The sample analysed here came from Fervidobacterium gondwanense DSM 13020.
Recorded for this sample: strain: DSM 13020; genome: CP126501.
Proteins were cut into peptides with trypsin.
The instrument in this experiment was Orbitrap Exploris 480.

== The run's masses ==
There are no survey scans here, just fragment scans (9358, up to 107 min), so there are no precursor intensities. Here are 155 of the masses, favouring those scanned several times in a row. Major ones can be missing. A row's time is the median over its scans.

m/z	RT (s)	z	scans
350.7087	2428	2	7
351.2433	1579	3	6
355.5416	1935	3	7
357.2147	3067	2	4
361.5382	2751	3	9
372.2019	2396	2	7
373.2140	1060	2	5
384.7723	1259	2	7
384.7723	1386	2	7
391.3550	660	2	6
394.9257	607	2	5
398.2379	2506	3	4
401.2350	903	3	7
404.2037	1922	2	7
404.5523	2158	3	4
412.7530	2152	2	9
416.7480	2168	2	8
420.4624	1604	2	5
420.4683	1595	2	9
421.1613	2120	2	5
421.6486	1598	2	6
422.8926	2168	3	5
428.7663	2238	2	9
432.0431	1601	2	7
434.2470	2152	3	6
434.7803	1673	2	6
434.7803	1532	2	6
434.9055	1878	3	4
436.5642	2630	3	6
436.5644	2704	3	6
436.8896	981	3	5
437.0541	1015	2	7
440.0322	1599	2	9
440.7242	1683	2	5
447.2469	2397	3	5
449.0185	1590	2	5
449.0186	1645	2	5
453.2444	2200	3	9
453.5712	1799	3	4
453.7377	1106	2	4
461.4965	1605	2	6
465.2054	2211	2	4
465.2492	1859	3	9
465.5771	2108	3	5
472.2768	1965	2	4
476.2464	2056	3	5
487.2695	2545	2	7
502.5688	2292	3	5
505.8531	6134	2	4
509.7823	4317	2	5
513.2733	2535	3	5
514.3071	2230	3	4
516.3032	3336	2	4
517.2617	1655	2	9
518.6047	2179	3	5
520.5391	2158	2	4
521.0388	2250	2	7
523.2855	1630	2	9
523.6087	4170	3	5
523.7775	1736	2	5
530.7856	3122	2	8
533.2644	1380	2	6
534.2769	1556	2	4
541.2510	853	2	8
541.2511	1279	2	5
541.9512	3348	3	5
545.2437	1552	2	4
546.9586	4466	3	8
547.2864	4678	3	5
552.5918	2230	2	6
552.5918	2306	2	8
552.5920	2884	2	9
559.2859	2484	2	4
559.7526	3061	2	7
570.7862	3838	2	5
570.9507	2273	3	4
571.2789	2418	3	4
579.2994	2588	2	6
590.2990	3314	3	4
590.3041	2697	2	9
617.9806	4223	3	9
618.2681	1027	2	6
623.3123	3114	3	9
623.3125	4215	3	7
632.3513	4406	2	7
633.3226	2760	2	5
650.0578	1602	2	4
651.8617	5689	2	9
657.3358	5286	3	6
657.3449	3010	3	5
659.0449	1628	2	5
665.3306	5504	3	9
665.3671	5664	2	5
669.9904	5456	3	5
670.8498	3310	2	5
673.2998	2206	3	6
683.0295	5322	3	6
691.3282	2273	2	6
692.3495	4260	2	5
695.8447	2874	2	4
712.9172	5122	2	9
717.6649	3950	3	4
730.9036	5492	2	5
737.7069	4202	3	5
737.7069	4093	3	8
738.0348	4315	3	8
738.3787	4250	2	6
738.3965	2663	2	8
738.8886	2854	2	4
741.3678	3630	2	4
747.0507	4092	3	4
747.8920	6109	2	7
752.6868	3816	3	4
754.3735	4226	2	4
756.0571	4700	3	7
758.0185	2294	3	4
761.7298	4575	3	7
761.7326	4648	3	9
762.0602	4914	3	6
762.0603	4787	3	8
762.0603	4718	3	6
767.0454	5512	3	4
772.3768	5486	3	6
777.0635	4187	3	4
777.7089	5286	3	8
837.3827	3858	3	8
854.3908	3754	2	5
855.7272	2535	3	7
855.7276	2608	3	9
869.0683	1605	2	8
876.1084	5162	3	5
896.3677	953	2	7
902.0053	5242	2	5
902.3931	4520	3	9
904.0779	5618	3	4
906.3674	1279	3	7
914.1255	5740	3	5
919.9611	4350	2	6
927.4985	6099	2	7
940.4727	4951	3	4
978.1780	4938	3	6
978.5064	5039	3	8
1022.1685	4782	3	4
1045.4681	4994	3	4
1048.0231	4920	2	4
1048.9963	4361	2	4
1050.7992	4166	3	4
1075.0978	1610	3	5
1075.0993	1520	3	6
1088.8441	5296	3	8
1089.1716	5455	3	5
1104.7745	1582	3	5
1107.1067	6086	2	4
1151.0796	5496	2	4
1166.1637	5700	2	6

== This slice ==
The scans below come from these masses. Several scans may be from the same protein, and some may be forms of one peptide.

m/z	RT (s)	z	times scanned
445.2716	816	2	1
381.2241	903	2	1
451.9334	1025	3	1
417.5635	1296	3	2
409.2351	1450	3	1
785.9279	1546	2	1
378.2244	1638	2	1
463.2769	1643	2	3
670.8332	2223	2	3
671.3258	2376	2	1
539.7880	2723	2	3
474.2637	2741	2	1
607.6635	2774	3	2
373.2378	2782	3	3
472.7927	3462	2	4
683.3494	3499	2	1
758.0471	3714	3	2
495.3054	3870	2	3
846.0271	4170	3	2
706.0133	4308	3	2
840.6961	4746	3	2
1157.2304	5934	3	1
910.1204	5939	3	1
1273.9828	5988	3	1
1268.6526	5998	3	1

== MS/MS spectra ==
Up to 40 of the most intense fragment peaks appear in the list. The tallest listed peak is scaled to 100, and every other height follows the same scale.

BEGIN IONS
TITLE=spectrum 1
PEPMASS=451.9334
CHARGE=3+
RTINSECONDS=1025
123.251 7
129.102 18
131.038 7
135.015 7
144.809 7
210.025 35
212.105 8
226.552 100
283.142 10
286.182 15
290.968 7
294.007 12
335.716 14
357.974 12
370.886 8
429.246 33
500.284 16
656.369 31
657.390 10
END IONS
Top hit: KDGKGIVGVAPNAK
Confidence: 60%
Protein: Serine protease, subtilisin family (SAMN02745226_01890, A0A1M7TDR3), if the peptide is right
Fragment matches: 500.284 y5, 656.369 y7, 429.246 b4, 129.102 y1-H2O, 283.142 b3-H2O

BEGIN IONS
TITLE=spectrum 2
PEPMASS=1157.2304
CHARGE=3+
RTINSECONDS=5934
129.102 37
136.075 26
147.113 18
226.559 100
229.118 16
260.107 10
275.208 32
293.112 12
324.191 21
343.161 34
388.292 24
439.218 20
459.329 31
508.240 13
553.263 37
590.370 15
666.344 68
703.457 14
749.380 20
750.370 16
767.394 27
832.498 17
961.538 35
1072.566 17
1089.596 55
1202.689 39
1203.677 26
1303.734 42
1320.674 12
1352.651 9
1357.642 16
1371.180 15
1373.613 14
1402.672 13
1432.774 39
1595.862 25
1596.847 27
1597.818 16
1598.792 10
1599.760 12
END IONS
Top hit: (pyro)-QVLDNLTMEKSDLEM(ox)QYETLQEELMALKK
Confidence: 95%
Fragment matches: 147.113 y1, 275.208 y2, 388.292 y3, 459.329 y4, 590.370 y5, 703.457 y6, 832.498 y7, 961.538 y8, 1089.596 y9, 1202.689 y10, 1303.734 y11, 1432.774 y12, 1402.672 y23 2+, 324.191 b3, 439.218 b4, 553.263 b5, 666.344 b6, 767.394 b7, 1357.642 b12, 1599.760 b14, 129.102 y1-H2O, 1072.566 y9-NH3, 749.380 b7-H2O, 750.370 b7-NH3, 229.118 internal LD, 293.112 internal YE, 343.161 internal LDN, 136.075 imm(Y)

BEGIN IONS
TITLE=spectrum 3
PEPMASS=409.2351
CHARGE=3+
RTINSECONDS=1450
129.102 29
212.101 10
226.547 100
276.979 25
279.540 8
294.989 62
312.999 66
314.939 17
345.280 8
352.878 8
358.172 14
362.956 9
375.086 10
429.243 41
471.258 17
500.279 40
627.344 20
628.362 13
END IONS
Top hit: DGKGIVGVAPNAK
Confidence: 90%
Protein: Serine protease, subtilisin family (SAMN02745226_01890, A0A1M7TDR3)
Fragment matches: 429.243 y4, 500.279 y5, 358.172 b4, 471.258 b5, 627.344 b7, 129.102 y1-H2O

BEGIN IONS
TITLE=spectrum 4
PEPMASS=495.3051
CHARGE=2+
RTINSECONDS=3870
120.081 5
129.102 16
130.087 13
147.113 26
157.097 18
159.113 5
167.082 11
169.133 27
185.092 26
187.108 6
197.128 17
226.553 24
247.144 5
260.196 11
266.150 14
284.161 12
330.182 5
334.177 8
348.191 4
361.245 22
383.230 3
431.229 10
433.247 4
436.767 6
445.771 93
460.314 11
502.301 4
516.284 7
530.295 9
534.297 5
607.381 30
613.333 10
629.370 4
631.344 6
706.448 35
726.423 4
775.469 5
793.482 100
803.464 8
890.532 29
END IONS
Top hit: VPSVFVTLK
Confidence: 99%
Protein: Serine protease, subtilisin family (SAMN02745226_01890, A0A1M7TDR3)
Fragment matches: 147.113 y1, 260.196 y2, 361.245 y3, 460.314 y4, 607.381 y5, 706.448 y6, 793.482 y7, 890.532 y8, 445.771 y8 2+, 197.128 b2, 284.161 b3, 383.230 b4, 530.295 b5, 629.370 b6, 129.102 y1-H2O, 130.087 y1-NH3, 775.469 y7-H2O, 436.767 y8-H2O 2+, 266.150 b3-H2O, 169.133 a2, 502.301 a5, 157.097 internal PS-CO, 159.113 internal SV-CO, 167.082 internal PS-H2O, 185.092 internal PS, 187.108 internal SV, 247.144 internal VF, 330.182 internal FVT-H2O, 334.177 internal SVF, 348.191 internal FVT, 431.229 internal PSVF, 433.247 internal SVFV, 631.344 internal PSVFVT, 120.081 imm(F)

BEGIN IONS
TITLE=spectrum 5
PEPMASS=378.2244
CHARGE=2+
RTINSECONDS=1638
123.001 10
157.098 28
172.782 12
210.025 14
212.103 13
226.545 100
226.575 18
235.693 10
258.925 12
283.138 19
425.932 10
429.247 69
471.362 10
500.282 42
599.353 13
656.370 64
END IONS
Compared with scan 3, the neutral mass is about 470.25 Da lighter. Shared peaks include scan 3's y4 and y5. Shifted by that mass: scan 3's b7 to 157.098 (b2 here).
Top hit: VGVAPNAK
Confidence: 99%
Protein: Serine protease, subtilisin family (SAMN02745226_01890, A0A1M7TDR3)
Fragment matches: 429.247 y4, 500.282 y5, 599.353 y6, 656.370 y7, 157.098 b2, 212.103 internal PN, 283.138 internal APN

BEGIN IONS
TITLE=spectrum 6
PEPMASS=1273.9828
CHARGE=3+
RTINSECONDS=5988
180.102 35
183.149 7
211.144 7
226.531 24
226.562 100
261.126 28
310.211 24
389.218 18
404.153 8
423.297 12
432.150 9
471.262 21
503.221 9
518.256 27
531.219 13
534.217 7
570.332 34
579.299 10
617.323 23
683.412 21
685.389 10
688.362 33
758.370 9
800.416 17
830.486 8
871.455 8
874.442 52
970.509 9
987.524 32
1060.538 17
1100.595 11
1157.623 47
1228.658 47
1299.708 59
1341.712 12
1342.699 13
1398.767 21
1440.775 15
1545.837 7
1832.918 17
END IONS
Top hit: IM(ox)PIVIFDDPALVGGNGYVGDDFVAAGIIWAVENGAK
Confidence: 99%
Protein: Serine protease, subtilisin family (SAMN02745226_01890, A0A1M7TDR3)
Fragment matches: 389.218 y4, 518.256 y5, 617.323 y6, 688.362 y7, 874.442 y8, 987.524 y9, 1100.595 y10, 1157.623 y11, 1228.658 y12, 1299.708 y13, 1398.767 y14, 1545.837 y15, 1832.918 y18, 261.126 b2, 471.262 b4, 570.332 b5, 683.412 b6, 830.486 b7, 1060.538 b9, 1341.712 b12, 1440.775 b13, 970.509 y9-NH3, 183.149 internal PI-CO, 211.144 internal PI, 310.211 internal PIV, 423.297 internal PIVI, 685.389 internal PIVIFD

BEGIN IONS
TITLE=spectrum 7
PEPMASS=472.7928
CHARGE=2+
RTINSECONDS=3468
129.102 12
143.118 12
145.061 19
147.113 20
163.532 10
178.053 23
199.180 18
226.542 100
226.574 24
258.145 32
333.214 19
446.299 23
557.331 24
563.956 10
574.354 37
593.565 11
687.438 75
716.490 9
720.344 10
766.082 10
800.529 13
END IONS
Top hit: SGLLQLSVK
Confidence: 99%
Protein: Serine protease, subtilisin family (SAMN02745226_01890, A0A1M7TDR3)
Fragment matches: 147.113 y1, 333.214 y3, 446.299 y4, 574.354 y5, 687.438 y6, 800.529 y7, 145.061 b2, 258.145 b3, 129.102 y1-H2O, 557.331 y5-NH3

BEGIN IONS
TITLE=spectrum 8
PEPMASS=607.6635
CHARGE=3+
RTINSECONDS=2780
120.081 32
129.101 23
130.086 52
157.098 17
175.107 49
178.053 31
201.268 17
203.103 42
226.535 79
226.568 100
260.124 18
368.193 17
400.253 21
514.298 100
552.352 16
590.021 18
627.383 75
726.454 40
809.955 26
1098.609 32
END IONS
Top hit: TTGFSTKADSVVIGGPGVK
Confidence: 90%
Protein: Serine protease, subtilisin family (SAMN02745226_01890, A0A1M7TDR3)
Fragment matches: 400.253 y4, 514.298 y6, 627.383 y7, 726.454 y8, 1098.609 y12, 809.955 y17 2+, 203.103 b2, 260.124 b3, 129.101 y1-H2O, 130.086 y1-NH3, 175.107 a2, 157.098 internal GV, 120.081 imm(F)

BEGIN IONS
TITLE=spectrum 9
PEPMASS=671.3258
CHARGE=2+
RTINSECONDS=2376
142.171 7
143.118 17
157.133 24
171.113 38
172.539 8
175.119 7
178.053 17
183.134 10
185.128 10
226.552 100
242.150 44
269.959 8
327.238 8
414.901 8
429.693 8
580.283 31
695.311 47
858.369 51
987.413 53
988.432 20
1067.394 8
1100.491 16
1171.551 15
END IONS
Top hit: VAAIEYN(deam)GGQYR
Confidence: 98%
Protein: Serine protease, subtilisin family (SAMN02745226_01890, A0A1M7TDR3)
Fragment matches: 175.119 y1, 580.283 y5, 695.311 y6, 858.369 y7, 429.693 y7 2+, 987.413 y8, 1100.491 y9, 1171.551 y10, 171.113 b2, 242.150 b3, 143.118 a2, 157.133 internal AI-CO, 185.128 internal AI

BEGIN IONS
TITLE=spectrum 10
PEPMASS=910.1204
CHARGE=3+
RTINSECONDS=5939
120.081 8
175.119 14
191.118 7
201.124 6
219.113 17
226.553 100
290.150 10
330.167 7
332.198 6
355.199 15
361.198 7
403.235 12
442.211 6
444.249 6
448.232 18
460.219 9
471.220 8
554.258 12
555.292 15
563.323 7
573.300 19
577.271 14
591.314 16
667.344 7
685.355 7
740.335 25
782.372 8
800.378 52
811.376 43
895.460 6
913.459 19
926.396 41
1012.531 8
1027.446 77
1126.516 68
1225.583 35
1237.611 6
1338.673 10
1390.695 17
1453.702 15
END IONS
Top hit: AFASTLPTSGGATLDIVVTDAYESWR
Confidence: 99%
Protein: Serine protease, subtilisin family (SAMN02745226_01890, A0A1M7TDR3)
Fragment matches: 175.119 y1, 361.198 y2, 448.232 y3, 577.271 y4, 740.335 y5, 811.376 y6, 926.396 y7, 1027.446 y8, 1126.516 y9, 1225.583 y10, 1338.673 y11, 1453.702 y12, 219.113 b2, 290.150 b3, 591.314 b6, 1390.695 b15, 460.219 b5-H2O, 573.300 b6-H2O, 191.118 a2, 201.124 internal VT, 330.167 internal TLD, 471.220 internal PTSGGA, 120.081 imm(F)

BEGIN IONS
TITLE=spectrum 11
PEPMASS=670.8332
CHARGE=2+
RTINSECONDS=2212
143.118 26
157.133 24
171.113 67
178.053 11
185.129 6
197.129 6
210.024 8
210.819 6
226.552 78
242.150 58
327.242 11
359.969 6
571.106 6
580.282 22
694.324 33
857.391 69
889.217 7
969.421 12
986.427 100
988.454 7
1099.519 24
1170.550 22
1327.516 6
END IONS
Against scan 9, the neutral mass is about 0.99 Da lighter. Shared peaks include that scan's b2, b3 and y5. Moved by the same mass: scan 9's y6 to 694.324, y7 to 857.391, y8 to 986.427, y9 to 1099.519, y10 to 1170.550.
Top hit: VAAIEYNGGQYR
Confidence: 99%
Protein: Serine protease, subtilisin family (SAMN02745226_01890, A0A1M7TDR3)
Fragment matches: 580.282 y5, 694.324 y6, 857.391 y7, 986.427 y8, 1099.519 y9, 1170.550 y10, 171.113 b2, 242.150 b3, 969.421 y8-NH3, 143.118 a2, 157.133 internal AI-CO, 185.129 internal AI

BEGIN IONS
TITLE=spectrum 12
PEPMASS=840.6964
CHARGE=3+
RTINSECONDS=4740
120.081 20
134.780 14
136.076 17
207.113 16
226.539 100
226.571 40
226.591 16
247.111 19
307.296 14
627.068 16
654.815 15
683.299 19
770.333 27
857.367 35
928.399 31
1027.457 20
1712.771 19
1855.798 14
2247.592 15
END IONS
Top hit: YAFDYAMDNGVVM(ox)VASSGNDYSK
Confidence: 35%
Other possibilities: YAFDYAM(ox)DNGVVMVASSGNDYSK 20%
Same sequence; the site is what is uncertain.
Protein: Serine protease, subtilisin family (SAMN02745226_01890, A0A1M7TDR3), if the peptide is right
Fragment matches (best match): 683.299 y6, 770.333 y7, 857.367 y8, 928.399 y9, 1027.457 y10, 207.113 a2, 120.081 imm(F), 136.076 imm(Y)

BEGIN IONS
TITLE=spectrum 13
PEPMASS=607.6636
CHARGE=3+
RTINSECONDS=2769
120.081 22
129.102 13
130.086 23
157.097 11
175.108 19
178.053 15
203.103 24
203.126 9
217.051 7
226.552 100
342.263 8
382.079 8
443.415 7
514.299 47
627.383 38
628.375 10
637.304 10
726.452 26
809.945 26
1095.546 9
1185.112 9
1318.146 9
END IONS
Same precursor as scan 8 and at about the same time. The peaks in common include that scan's b2, y6, y7, y8 and y17 2+.
Top hit: TTGFSTKADSVVIGGPGVK
Confidence: 60%
Protein: Serine protease, subtilisin family (SAMN02745226_01890, A0A1M7TDR3), if the peptide is right
Fragment matches: 514.299 y6, 627.383 y7, 726.452 y8, 809.945 y17 2+, 203.103 b2, 129.102 y1-H2O, 130.086 y1-NH3, 175.108 a2, 157.097 internal GV, 120.081 imm(F)

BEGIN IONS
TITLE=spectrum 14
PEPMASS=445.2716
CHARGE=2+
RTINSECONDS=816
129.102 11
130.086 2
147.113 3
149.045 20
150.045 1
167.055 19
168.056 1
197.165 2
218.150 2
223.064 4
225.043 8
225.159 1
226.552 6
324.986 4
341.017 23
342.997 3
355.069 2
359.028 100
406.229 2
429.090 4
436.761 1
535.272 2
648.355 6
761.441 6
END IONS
Top hit: KLIESTAK
Confidence: 90%
Protein: Serine protease, subtilisin family (SAMN02745226_01890, A0A1M7TDR3)
Fragment matches: 147.113 y1, 218.150 y2, 406.229 y4, 535.272 y5, 648.355 y6, 761.441 y7, 129.102 y1-H2O, 130.086 y1-NH3, 225.159 b2-NH3, 436.761 prec-NH3 2+

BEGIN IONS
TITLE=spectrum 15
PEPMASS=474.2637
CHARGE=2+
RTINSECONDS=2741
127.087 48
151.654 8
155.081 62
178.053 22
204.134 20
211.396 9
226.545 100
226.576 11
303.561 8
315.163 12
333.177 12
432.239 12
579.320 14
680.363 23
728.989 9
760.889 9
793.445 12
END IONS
Top hit: GPITFVEGK
Confidence: 99%
Protein: 3-hydroxyacyl-[acyl-carrier-protein] dehydratase (SAMN02745226_00607, A0A1M7S7L7)
Fragment matches: 204.134 y2, 333.177 y3, 432.239 y4, 579.320 y5, 680.363 y6, 793.445 y7, 155.081 b2, 315.163 y3-H2O, 127.087 a2

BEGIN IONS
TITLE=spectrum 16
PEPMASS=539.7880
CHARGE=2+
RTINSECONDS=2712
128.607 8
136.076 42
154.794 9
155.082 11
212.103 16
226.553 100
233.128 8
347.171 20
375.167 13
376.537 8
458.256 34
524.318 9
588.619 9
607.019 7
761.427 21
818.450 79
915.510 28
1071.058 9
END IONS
Top hit: YPGGYPGVIR
Confidence: 90%
Protein: Serine protease, subtilisin family (SAMN02745226_01890, A0A1M7TDR3)
Fragment matches: 761.427 y7, 818.450 y8, 915.510 y9, 458.256 y9 2+, 375.167 b4, 524.318 y5-NH3, 233.128 a2, 347.171 a4, 155.082 internal PG, 212.103 internal PGG, 136.076 imm(Y)

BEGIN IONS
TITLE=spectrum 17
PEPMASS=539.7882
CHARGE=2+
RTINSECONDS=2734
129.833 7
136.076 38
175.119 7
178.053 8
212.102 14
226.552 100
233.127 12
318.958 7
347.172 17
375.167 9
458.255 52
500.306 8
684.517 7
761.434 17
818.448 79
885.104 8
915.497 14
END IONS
Same precursor as scan 16 and at about the same time. Shared peaks include scan 16's b4, y7, y8, y9 and y9 2+.
Top hit: YPGGYPGVIR
Confidence: 99%
Protein: Serine protease, subtilisin family (SAMN02745226_01890, A0A1M7TDR3)
Fragment matches: 175.119 y1, 761.434 y7, 818.448 y8, 915.497 y9, 458.255 y9 2+, 375.167 b4, 233.127 a2, 347.172 a4, 212.102 internal PGG, 136.076 imm(Y)

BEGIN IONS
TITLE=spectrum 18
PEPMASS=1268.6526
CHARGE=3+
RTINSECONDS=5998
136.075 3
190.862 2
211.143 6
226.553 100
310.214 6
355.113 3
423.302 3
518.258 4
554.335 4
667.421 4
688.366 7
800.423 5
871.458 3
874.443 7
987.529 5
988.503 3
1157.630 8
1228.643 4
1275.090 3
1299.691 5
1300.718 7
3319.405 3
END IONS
Relative to scan 6, this peptide measures about 15.99 Da lighter. The peaks in common include scan 6's y5, y7, y8, y9, y11 and y13. Shifted by that mass: scan 6's b5 to 554.335, b6 to 667.421.
Top hit: IMPIVIFDDPALVGGNGYVGDDFVAAGIIWAVENGAK
Confidence: 60%
Protein: Serine protease, subtilisin family (SAMN02745226_01890, A0A1M7TDR3), if the peptide is right
Fragment matches: 518.258 y5, 688.366 y7, 874.443 y8, 987.529 y9, 1157.630 y11, 1299.691 y13, 554.335 b5, 667.421 b6, 310.214 internal PIV, 136.075 imm(Y)

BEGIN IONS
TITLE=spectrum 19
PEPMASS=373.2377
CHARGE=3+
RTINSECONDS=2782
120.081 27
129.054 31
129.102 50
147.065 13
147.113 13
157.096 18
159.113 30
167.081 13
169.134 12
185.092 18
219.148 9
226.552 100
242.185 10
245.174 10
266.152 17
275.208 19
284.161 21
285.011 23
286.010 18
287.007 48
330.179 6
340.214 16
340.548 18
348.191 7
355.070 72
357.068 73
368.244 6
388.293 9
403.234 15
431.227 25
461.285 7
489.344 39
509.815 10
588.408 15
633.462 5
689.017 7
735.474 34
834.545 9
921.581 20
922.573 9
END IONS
Relative to scan 4, the neutral mass is about 128.10 Da heavier. The peaks in common include scan 4's b3 and y1. Moved by the same mass: scan 4's y2 to 388.293 (y3 here), y3 to 489.344 (y4 here), y4 to 588.408 (y5 here), y5 to 735.474 (y6 here), y6 to 834.545 (y7 here).
Top hit: VPSVFVTLKK
Confidence: 99%
Protein: Serine protease, subtilisin family (SAMN02745226_01890, A0A1M7TDR3)
Fragment matches: 147.113 y1, 275.208 y2, 388.293 y3, 489.344 y4, 245.174 y4 2+, 588.408 y5, 735.474 y6, 368.244 y6 2+, 834.545 y7, 921.581 y8, 461.285 y8 2+, 509.815 y9 2+, 340.214 y9 3+, 284.161 b3, 129.102 y1-H2O, 266.152 b3-H2O, 169.134 a2, 330.179 internal FVT-H2O, 348.191 internal FVT, 431.227 internal PSVF, 120.081 imm(F), 340.548 y9 3+ isotope

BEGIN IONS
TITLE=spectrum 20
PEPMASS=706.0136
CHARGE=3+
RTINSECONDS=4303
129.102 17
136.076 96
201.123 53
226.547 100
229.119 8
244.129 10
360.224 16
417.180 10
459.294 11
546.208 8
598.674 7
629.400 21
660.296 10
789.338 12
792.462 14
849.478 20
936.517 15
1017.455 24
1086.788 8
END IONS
Top hit: DIDKPGFDEYSGYGLVNVK
Confidence: 90%
Protein: Serine protease, subtilisin family (SAMN02745226_01890, A0A1M7TDR3)
Fragment matches: 360.224 y3, 459.294 y4, 629.400 y6, 792.462 y7, 849.478 y8, 936.517 y9, 229.119 b2, 1017.455 b9, 129.102 y1-H2O, 201.123 a2, 244.129 internal DK, 417.180 internal PGFD, 136.076 imm(Y)

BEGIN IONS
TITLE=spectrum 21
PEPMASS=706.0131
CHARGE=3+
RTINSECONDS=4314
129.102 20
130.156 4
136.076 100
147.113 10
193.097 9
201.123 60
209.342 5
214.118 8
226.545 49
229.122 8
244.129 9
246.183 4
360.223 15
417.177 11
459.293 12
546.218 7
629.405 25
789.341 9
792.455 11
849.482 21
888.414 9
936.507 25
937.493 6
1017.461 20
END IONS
The same precursor as scan 20 and at about the same time. The peaks in common include scan 20's b2, b9, y3, y4, y6, y7, y8 and y9.
Top hit: DIDKPGFDEYSGYGLVNVK
Confidence: 99%
Protein: Serine protease, subtilisin family (SAMN02745226_01890, A0A1M7TDR3)
Fragment matches: 147.113 y1, 246.183 y2, 360.223 y3, 459.293 y4, 629.405 y6, 792.455 y7, 849.482 y8, 936.507 y9, 229.122 b2, 888.414 b8, 1017.461 b9, 129.102 y1-H2O, 201.123 a2, 214.118 internal VN, 244.129 internal DK, 417.177 internal PGFD, 546.218 internal PGFDE, 136.076 imm(Y)

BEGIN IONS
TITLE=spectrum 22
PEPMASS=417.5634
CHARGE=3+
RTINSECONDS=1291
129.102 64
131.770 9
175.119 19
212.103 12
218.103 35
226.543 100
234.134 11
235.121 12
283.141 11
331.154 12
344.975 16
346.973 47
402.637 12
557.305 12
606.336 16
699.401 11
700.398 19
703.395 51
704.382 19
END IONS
Top hit: HPNAKPW(kyn)QIR
Confidence: 85%
Protein: Serine protease, subtilisin family (SAMN02745226_01890, A0A1M7TDR3)
Fragment matches: 175.119 y1, 606.336 y4, 703.395 y5, 557.305 y9 2+, 235.121 b2, 331.154 b3-H2O, 283.141 internal PNA

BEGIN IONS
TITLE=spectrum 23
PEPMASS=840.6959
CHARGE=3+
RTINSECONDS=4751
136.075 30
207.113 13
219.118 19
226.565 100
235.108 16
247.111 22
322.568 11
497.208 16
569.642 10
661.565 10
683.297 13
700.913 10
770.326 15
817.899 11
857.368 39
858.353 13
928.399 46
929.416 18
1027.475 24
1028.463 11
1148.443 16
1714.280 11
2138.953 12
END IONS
Top hit: YAFDYAMDNGVVM(ox)VASSGNDYSK
Confidence: 75%
Other possibilities: YAFDYAM(ox)DNGVVMVASSGNDYSK 10%
Same sequence; the site is what is uncertain.
Protein: Serine protease, subtilisin family (SAMN02745226_01890, A0A1M7TDR3)
Fragment matches (best match): 683.297 y6, 770.326 y7, 857.368 y8, 928.399 y9, 1027.475 y10, 235.108 b2, 497.208 b4, 1148.443 b10, 207.113 a2, 219.118 internal VM(ox)-CO, 247.111 internal VM(ox), 136.075 imm(Y)

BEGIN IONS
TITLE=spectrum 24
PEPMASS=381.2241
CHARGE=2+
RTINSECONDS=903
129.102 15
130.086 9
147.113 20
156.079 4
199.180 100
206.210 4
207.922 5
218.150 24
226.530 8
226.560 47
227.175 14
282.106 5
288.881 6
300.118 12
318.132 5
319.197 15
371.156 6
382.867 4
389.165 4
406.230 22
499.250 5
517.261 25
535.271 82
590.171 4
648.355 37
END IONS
Against scan 14, this peptide measures about 128.09 Da lighter. Shared peaks include scan 14's y1, y2, y4, y5 and y6.
Top hit: LIESTAK
Confidence: 99%
Protein: Serine protease, subtilisin family (SAMN02745226_01890, A0A1M7TDR3)
Fragment matches: 147.113 y1, 218.150 y2, 319.197 y3, 406.230 y4, 535.271 y5, 648.355 y6, 227.175 b2, 129.102 y1-H2O, 130.086 y1-NH3, 517.261 y5-H2O, 199.180 a2, 389.165 internal ESTA

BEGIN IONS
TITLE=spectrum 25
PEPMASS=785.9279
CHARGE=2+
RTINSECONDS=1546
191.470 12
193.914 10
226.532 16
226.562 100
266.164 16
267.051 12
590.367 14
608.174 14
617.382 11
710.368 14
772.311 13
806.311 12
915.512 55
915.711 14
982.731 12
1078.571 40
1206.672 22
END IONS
Top hit: VQHKYPGGYPGVIR
Confidence: 60%
Protein: Serine protease, subtilisin family (SAMN02745226_01890, A0A1M7TDR3), if the peptide is right
Fragment matches: 915.512 y9, 1078.571 y10, 1206.672 y11

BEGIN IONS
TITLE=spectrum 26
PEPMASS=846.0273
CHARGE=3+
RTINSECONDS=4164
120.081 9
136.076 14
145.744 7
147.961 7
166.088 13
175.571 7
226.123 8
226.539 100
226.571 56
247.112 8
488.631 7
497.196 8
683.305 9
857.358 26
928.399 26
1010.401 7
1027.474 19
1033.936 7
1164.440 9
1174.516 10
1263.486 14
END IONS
Top hit: YAFDYAM(ox)DNGVVM(ox)VASSGNDYSK
Confidence: 90%
Protein: Serine protease, subtilisin family (SAMN02745226_01890, A0A1M7TDR3)
Fragment matches: 683.305 y6, 857.358 y8, 928.399 y9, 1027.474 y10, 1174.516 y11, 497.196 b4, 1164.440 b10, 1263.486 b11, 120.081 imm(F), 136.076 imm(Y)

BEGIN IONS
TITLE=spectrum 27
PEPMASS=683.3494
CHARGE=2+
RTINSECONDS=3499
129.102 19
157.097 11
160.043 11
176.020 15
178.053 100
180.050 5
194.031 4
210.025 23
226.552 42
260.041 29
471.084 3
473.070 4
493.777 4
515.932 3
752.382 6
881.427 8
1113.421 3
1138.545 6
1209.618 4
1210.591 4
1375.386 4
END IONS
Top hit: GVAGSIEYDDVIK
Confidence: 90%
Protein: pullulanase (SAMN02745226_01918, A0A1M7TEW2)
Fragment matches: 752.382 y6, 881.427 y7, 157.097 b2, 129.102 a2

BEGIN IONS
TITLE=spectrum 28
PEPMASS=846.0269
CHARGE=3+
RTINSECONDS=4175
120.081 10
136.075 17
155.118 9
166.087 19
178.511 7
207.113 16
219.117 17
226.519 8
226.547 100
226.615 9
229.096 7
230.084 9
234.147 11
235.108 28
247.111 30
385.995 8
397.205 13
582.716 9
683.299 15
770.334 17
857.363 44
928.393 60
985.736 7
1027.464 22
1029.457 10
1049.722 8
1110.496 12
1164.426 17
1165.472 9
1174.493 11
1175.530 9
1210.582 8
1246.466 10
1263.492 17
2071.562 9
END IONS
The same precursor as scan 26 and at about the same time. The peaks in common include that scan's b10, b11, y6, y8, y9, y10 and y11.
Top hit: YAFDYAM(ox)DNGVVM(ox)VASSGNDYSK
Confidence: 99%
Protein: Serine protease, subtilisin family (SAMN02745226_01890, A0A1M7TDR3)
Fragment matches: 234.147 y2, 397.205 y3, 683.299 y6, 770.334 y7, 857.363 y8, 928.393 y9, 1027.464 y10, 1174.493 y11, 235.108 b2, 1164.426 b10, 1263.492 b11, 1110.496 y11-CH4SO, 1246.466 b11-NH3, 207.113 a2, 219.117 internal VM(ox)-CO, 247.111 internal VM(ox), 120.081 imm(F), 136.075 imm(Y)

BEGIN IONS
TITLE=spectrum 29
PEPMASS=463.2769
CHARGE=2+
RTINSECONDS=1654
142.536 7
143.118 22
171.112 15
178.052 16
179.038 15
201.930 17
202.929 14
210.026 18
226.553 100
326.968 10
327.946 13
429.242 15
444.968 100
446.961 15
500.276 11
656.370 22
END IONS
Against scan 5, this peptide measures about 170.11 Da heavier. Shared peaks include that scan's y4, y5 and y7.
Top hit: GIVGVAPNAK
Confidence: 90%
Protein: Serine protease, subtilisin family (SAMN02745226_01890, A0A1M7TDR3)
Fragment matches: 429.242 y4, 500.276 y5, 656.370 y7, 171.112 b2, 143.118 a2

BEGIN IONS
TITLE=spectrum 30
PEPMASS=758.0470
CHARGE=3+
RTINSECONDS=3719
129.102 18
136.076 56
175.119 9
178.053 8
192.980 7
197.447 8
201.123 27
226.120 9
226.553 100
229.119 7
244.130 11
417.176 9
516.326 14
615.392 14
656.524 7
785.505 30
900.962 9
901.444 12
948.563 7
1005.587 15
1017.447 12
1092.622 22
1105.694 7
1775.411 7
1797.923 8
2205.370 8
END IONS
Against scan 20, this peptide measures about 156.10 Da heavier. Recurring here: that scan's b2 and b9. Shifted by that mass: scan 20's y3 to 516.326 (y4 here), y4 to 615.392 (y5 here), y6 to 785.505 (y7 here), y7 to 948.563 (y8 here), y8 to 1005.587 (y9 here).
Top hit: DIDKPGFDEYSGYGLVNVKR
Confidence: 99%
Protein: Serine protease, subtilisin family (SAMN02745226_01890, A0A1M7TDR3)
Fragment matches: 175.119 y1, 516.326 y4, 615.392 y5, 785.505 y7, 948.563 y8, 1005.587 y9, 1092.622 y10, 900.962 y16 2+, 229.119 b2, 1017.447 b9, 201.123 a2, 244.130 internal DK, 417.176 internal PGFD, 136.076 imm(Y)

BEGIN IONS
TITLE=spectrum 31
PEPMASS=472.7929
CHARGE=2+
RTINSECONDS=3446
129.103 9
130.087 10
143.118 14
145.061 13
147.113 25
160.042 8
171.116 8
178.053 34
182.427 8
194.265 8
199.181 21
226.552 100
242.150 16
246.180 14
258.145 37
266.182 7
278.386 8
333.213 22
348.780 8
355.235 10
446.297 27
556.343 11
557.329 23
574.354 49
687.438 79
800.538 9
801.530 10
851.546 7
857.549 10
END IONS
Same precursor as scan 7 and at about the same time. Recurring here: scan 7's b2, b3, y1, y3, y4, y5 and y6.
Top hit: SGLLQLSVK
Confidence: 99%
Protein: Serine protease, subtilisin family (SAMN02745226_01890, A0A1M7TDR3)
Fragment matches: 147.113 y1, 246.180 y2, 333.213 y3, 446.297 y4, 574.354 y5, 687.438 y6, 857.549 y8, 145.061 b2, 258.145 b3, 129.103 y1-H2O, 130.087 y1-NH3, 556.343 y5-H2O, 557.329 y5-NH3, 242.150 internal LQ, 355.235 internal LLQ

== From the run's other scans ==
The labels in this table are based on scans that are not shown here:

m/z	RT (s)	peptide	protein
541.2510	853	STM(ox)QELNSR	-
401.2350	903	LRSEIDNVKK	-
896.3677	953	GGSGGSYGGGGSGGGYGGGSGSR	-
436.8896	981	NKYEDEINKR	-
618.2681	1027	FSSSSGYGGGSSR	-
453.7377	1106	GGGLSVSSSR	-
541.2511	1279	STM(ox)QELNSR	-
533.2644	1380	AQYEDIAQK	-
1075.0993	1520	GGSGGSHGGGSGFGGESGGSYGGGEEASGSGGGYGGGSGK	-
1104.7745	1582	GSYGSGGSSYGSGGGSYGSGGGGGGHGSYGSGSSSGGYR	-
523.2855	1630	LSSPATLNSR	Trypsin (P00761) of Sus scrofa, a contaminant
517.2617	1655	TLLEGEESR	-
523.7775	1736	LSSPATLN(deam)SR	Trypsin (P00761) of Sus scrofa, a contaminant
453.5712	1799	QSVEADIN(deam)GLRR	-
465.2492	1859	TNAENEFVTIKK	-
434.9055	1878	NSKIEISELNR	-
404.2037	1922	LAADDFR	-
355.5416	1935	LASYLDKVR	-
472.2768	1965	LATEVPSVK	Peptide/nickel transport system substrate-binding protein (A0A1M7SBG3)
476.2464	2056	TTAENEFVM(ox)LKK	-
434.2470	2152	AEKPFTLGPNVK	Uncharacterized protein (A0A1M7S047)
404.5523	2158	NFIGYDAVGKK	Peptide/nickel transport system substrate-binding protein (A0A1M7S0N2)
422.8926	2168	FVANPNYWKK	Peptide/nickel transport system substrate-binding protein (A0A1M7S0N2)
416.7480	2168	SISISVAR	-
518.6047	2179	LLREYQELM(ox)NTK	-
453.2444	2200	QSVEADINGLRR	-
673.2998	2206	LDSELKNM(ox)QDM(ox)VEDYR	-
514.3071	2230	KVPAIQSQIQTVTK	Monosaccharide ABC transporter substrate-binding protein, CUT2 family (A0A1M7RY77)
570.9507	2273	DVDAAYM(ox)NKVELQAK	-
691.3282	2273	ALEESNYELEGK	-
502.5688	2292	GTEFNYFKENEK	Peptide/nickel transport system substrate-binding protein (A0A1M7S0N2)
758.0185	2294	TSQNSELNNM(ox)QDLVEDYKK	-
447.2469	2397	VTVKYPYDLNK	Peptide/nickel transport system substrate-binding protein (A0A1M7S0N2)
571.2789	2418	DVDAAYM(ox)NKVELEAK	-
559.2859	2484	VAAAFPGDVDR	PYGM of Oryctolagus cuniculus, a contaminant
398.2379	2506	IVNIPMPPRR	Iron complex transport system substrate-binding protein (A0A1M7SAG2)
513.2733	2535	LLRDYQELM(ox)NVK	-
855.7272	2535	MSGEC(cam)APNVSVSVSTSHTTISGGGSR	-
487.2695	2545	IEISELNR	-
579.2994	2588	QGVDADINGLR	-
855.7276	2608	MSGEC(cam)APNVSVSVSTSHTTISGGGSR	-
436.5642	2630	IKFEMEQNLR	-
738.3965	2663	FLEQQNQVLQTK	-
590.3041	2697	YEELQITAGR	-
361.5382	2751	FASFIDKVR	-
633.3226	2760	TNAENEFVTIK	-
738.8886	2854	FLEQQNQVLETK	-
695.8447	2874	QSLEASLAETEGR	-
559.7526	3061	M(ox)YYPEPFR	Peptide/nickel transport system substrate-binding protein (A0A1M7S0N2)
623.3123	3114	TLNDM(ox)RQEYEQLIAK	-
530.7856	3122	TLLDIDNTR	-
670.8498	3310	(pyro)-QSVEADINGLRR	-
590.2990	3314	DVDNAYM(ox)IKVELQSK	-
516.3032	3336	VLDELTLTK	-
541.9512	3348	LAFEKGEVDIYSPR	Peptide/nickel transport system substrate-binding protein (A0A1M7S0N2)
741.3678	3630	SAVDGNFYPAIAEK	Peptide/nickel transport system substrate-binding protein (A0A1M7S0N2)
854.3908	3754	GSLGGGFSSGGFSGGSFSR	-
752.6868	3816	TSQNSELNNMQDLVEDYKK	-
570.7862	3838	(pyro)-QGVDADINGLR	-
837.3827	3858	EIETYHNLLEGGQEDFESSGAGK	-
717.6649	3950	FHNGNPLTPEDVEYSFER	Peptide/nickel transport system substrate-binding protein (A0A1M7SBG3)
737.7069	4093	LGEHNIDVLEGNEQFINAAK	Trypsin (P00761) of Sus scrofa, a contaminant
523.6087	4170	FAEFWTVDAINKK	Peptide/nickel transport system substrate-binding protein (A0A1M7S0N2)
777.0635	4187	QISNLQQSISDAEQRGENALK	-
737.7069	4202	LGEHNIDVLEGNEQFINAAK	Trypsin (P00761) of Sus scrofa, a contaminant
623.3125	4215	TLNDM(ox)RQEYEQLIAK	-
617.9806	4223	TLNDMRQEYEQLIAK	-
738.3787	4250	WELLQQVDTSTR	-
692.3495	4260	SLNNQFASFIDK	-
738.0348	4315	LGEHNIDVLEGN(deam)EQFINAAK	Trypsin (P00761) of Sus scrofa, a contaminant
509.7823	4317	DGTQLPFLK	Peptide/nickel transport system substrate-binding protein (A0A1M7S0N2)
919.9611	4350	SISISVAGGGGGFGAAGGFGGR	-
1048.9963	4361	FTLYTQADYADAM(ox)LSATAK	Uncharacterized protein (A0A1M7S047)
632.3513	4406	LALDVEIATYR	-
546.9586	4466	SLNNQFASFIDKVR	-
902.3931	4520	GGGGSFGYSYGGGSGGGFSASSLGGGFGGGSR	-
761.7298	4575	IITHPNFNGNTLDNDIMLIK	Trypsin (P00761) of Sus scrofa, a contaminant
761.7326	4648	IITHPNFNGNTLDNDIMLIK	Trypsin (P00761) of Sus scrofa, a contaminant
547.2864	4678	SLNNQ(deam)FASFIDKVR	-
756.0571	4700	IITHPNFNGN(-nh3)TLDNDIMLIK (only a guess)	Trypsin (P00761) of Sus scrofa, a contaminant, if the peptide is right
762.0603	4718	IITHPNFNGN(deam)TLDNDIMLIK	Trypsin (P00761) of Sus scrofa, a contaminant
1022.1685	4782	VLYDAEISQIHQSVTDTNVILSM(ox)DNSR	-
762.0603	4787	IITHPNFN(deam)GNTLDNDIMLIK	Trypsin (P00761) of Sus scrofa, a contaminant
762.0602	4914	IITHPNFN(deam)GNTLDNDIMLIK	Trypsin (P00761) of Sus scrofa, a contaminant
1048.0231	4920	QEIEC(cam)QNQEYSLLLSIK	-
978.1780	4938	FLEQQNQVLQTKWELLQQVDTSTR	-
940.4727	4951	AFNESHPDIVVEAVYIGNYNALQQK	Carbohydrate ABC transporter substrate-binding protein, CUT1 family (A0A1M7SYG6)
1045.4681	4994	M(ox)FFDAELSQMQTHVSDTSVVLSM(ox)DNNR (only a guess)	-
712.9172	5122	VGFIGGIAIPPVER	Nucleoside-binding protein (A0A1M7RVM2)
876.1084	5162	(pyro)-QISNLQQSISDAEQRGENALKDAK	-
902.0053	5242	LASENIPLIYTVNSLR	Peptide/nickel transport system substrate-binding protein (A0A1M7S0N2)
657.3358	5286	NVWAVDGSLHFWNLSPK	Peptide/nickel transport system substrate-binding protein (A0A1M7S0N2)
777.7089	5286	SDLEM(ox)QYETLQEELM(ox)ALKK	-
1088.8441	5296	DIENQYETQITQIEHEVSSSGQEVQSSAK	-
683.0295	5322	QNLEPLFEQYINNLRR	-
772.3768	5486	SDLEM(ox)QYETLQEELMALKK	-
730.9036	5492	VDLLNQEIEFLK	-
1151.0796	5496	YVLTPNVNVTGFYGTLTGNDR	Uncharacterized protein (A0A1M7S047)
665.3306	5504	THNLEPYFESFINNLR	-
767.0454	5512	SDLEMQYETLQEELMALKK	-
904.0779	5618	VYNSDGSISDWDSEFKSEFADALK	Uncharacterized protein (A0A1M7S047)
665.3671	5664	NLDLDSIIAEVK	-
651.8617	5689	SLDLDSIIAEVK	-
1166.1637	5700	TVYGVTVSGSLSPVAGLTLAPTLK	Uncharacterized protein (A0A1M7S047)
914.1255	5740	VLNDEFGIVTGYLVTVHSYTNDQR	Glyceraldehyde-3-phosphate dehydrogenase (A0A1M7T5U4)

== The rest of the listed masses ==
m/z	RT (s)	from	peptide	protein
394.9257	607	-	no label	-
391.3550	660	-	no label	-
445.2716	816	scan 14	KLIESTAK	Serine protease, subtilisin family (A0A1M7TDR3)
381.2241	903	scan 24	LIESTAK	Serine protease, subtilisin family (A0A1M7TDR3)
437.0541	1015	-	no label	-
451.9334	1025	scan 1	KDGKGIVGVAPNAK (uncertain)	Serine protease, subtilisin family (A0A1M7TDR3), if the peptide is right
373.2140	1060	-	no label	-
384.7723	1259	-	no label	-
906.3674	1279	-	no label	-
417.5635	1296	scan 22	HPNAKPW(kyn)QIR	Serine protease, subtilisin family (A0A1M7TDR3)
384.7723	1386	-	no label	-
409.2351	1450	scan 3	DGKGIVGVAPNAK	Serine protease, subtilisin family (A0A1M7TDR3)
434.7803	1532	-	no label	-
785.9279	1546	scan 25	VQHKYPGGYPGVIR (uncertain)	Serine protease, subtilisin family (A0A1M7TDR3), if the peptide is right
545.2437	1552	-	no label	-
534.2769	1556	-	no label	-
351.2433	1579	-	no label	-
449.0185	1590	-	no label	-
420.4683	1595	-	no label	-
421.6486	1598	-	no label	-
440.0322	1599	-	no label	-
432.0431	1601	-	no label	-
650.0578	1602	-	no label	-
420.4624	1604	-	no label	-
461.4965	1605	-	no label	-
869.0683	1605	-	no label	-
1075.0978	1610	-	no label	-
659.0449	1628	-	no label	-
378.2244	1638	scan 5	VGVAPNAK	Serine protease, subtilisin family (A0A1M7TDR3)
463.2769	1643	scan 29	GIVGVAPNAK	Serine protease, subtilisin family (A0A1M7TDR3)
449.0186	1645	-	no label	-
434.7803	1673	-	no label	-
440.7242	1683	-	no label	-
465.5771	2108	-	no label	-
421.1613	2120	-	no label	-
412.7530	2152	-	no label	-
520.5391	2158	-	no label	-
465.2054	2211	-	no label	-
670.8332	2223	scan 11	VAAIEYNGGQYR	Serine protease, subtilisin family (A0A1M7TDR3)
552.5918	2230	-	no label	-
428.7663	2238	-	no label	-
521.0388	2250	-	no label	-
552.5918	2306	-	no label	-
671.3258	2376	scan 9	VAAIEYN(deam)GGQYR	Serine protease, subtilisin family (A0A1M7TDR3)
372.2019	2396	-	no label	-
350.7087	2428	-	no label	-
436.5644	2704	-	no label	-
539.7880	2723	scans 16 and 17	YPGGYPGVIR	Serine protease, subtilisin family (A0A1M7TDR3)
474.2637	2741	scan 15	GPITFVEGK	3-hydroxyacyl-[acyl-carrier-protein] dehydratase (A0A1M7S7L7)
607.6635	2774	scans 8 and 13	TTGFSTKADSVVIGGPGVK	Serine protease, subtilisin family (A0A1M7TDR3)
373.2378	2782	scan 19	VPSVFVTLKK	Serine protease, subtilisin family (A0A1M7TDR3)
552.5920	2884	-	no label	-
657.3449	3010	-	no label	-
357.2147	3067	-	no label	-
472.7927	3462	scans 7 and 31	SGLLQLSVK	Serine protease, subtilisin family (A0A1M7TDR3)
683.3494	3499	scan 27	GVAGSIEYDDVIK	pullulanase (A0A1M7TEW2)
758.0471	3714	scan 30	DIDKPGFDEYSGYGLVNVKR	Serine protease, subtilisin family (A0A1M7TDR3)
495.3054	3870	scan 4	VPSVFVTLK	Serine protease, subtilisin family (A0A1M7TDR3)
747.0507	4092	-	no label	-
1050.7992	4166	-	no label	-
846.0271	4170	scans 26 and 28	YAFDYAM(ox)DNGVVM(ox)VASSGNDYSK	Serine protease, subtilisin family (A0A1M7TDR3)
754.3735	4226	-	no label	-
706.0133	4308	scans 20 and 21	DIDKPGFDEYSGYGLVNVK	Serine protease, subtilisin family (A0A1M7TDR3)
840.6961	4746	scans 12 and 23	YAFDYAMDNGVVM(ox)VASSGNDYSK (site uncertain)	Serine protease, subtilisin family (A0A1M7TDR3)
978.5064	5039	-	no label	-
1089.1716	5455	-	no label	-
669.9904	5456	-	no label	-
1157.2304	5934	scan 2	(pyro)-QVLDNLTMEKSDLEM(ox)QYETLQEELMALKK	-
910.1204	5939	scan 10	AFASTLPTSGGATLDIVVTDAYESWR	Serine protease, subtilisin family (A0A1M7TDR3)
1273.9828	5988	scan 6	IM(ox)PIVIFDDPALVGGNGYVGDDFVAAGIIWAVENGAK	Serine protease, subtilisin family (A0A1M7TDR3)
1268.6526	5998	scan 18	IMPIVIFDDPALVGGNGYVGDDFVAAGIIWAVENGAK (uncertain)	Serine protease, subtilisin family (A0A1M7TDR3), if the peptide is right
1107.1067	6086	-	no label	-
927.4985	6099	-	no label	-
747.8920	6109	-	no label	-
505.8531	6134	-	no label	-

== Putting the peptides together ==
- Scans 3, 4, 5, 6, 7, 8, 9, 10, 11, 14, 16, 17, 19, 20, 21, 22, 23, 24, 26, 28, 29, 30 and 31: 17 peptides of Serine protease, subtilisin family (SAMN02745226_01890, A0A1M7TDR3). These scans cover residues 245-294, 311-333, 338-378, 429-502 and 624-632 of its 695 residues. Scans 1, 12, 13, 18 and 25 may belong here too.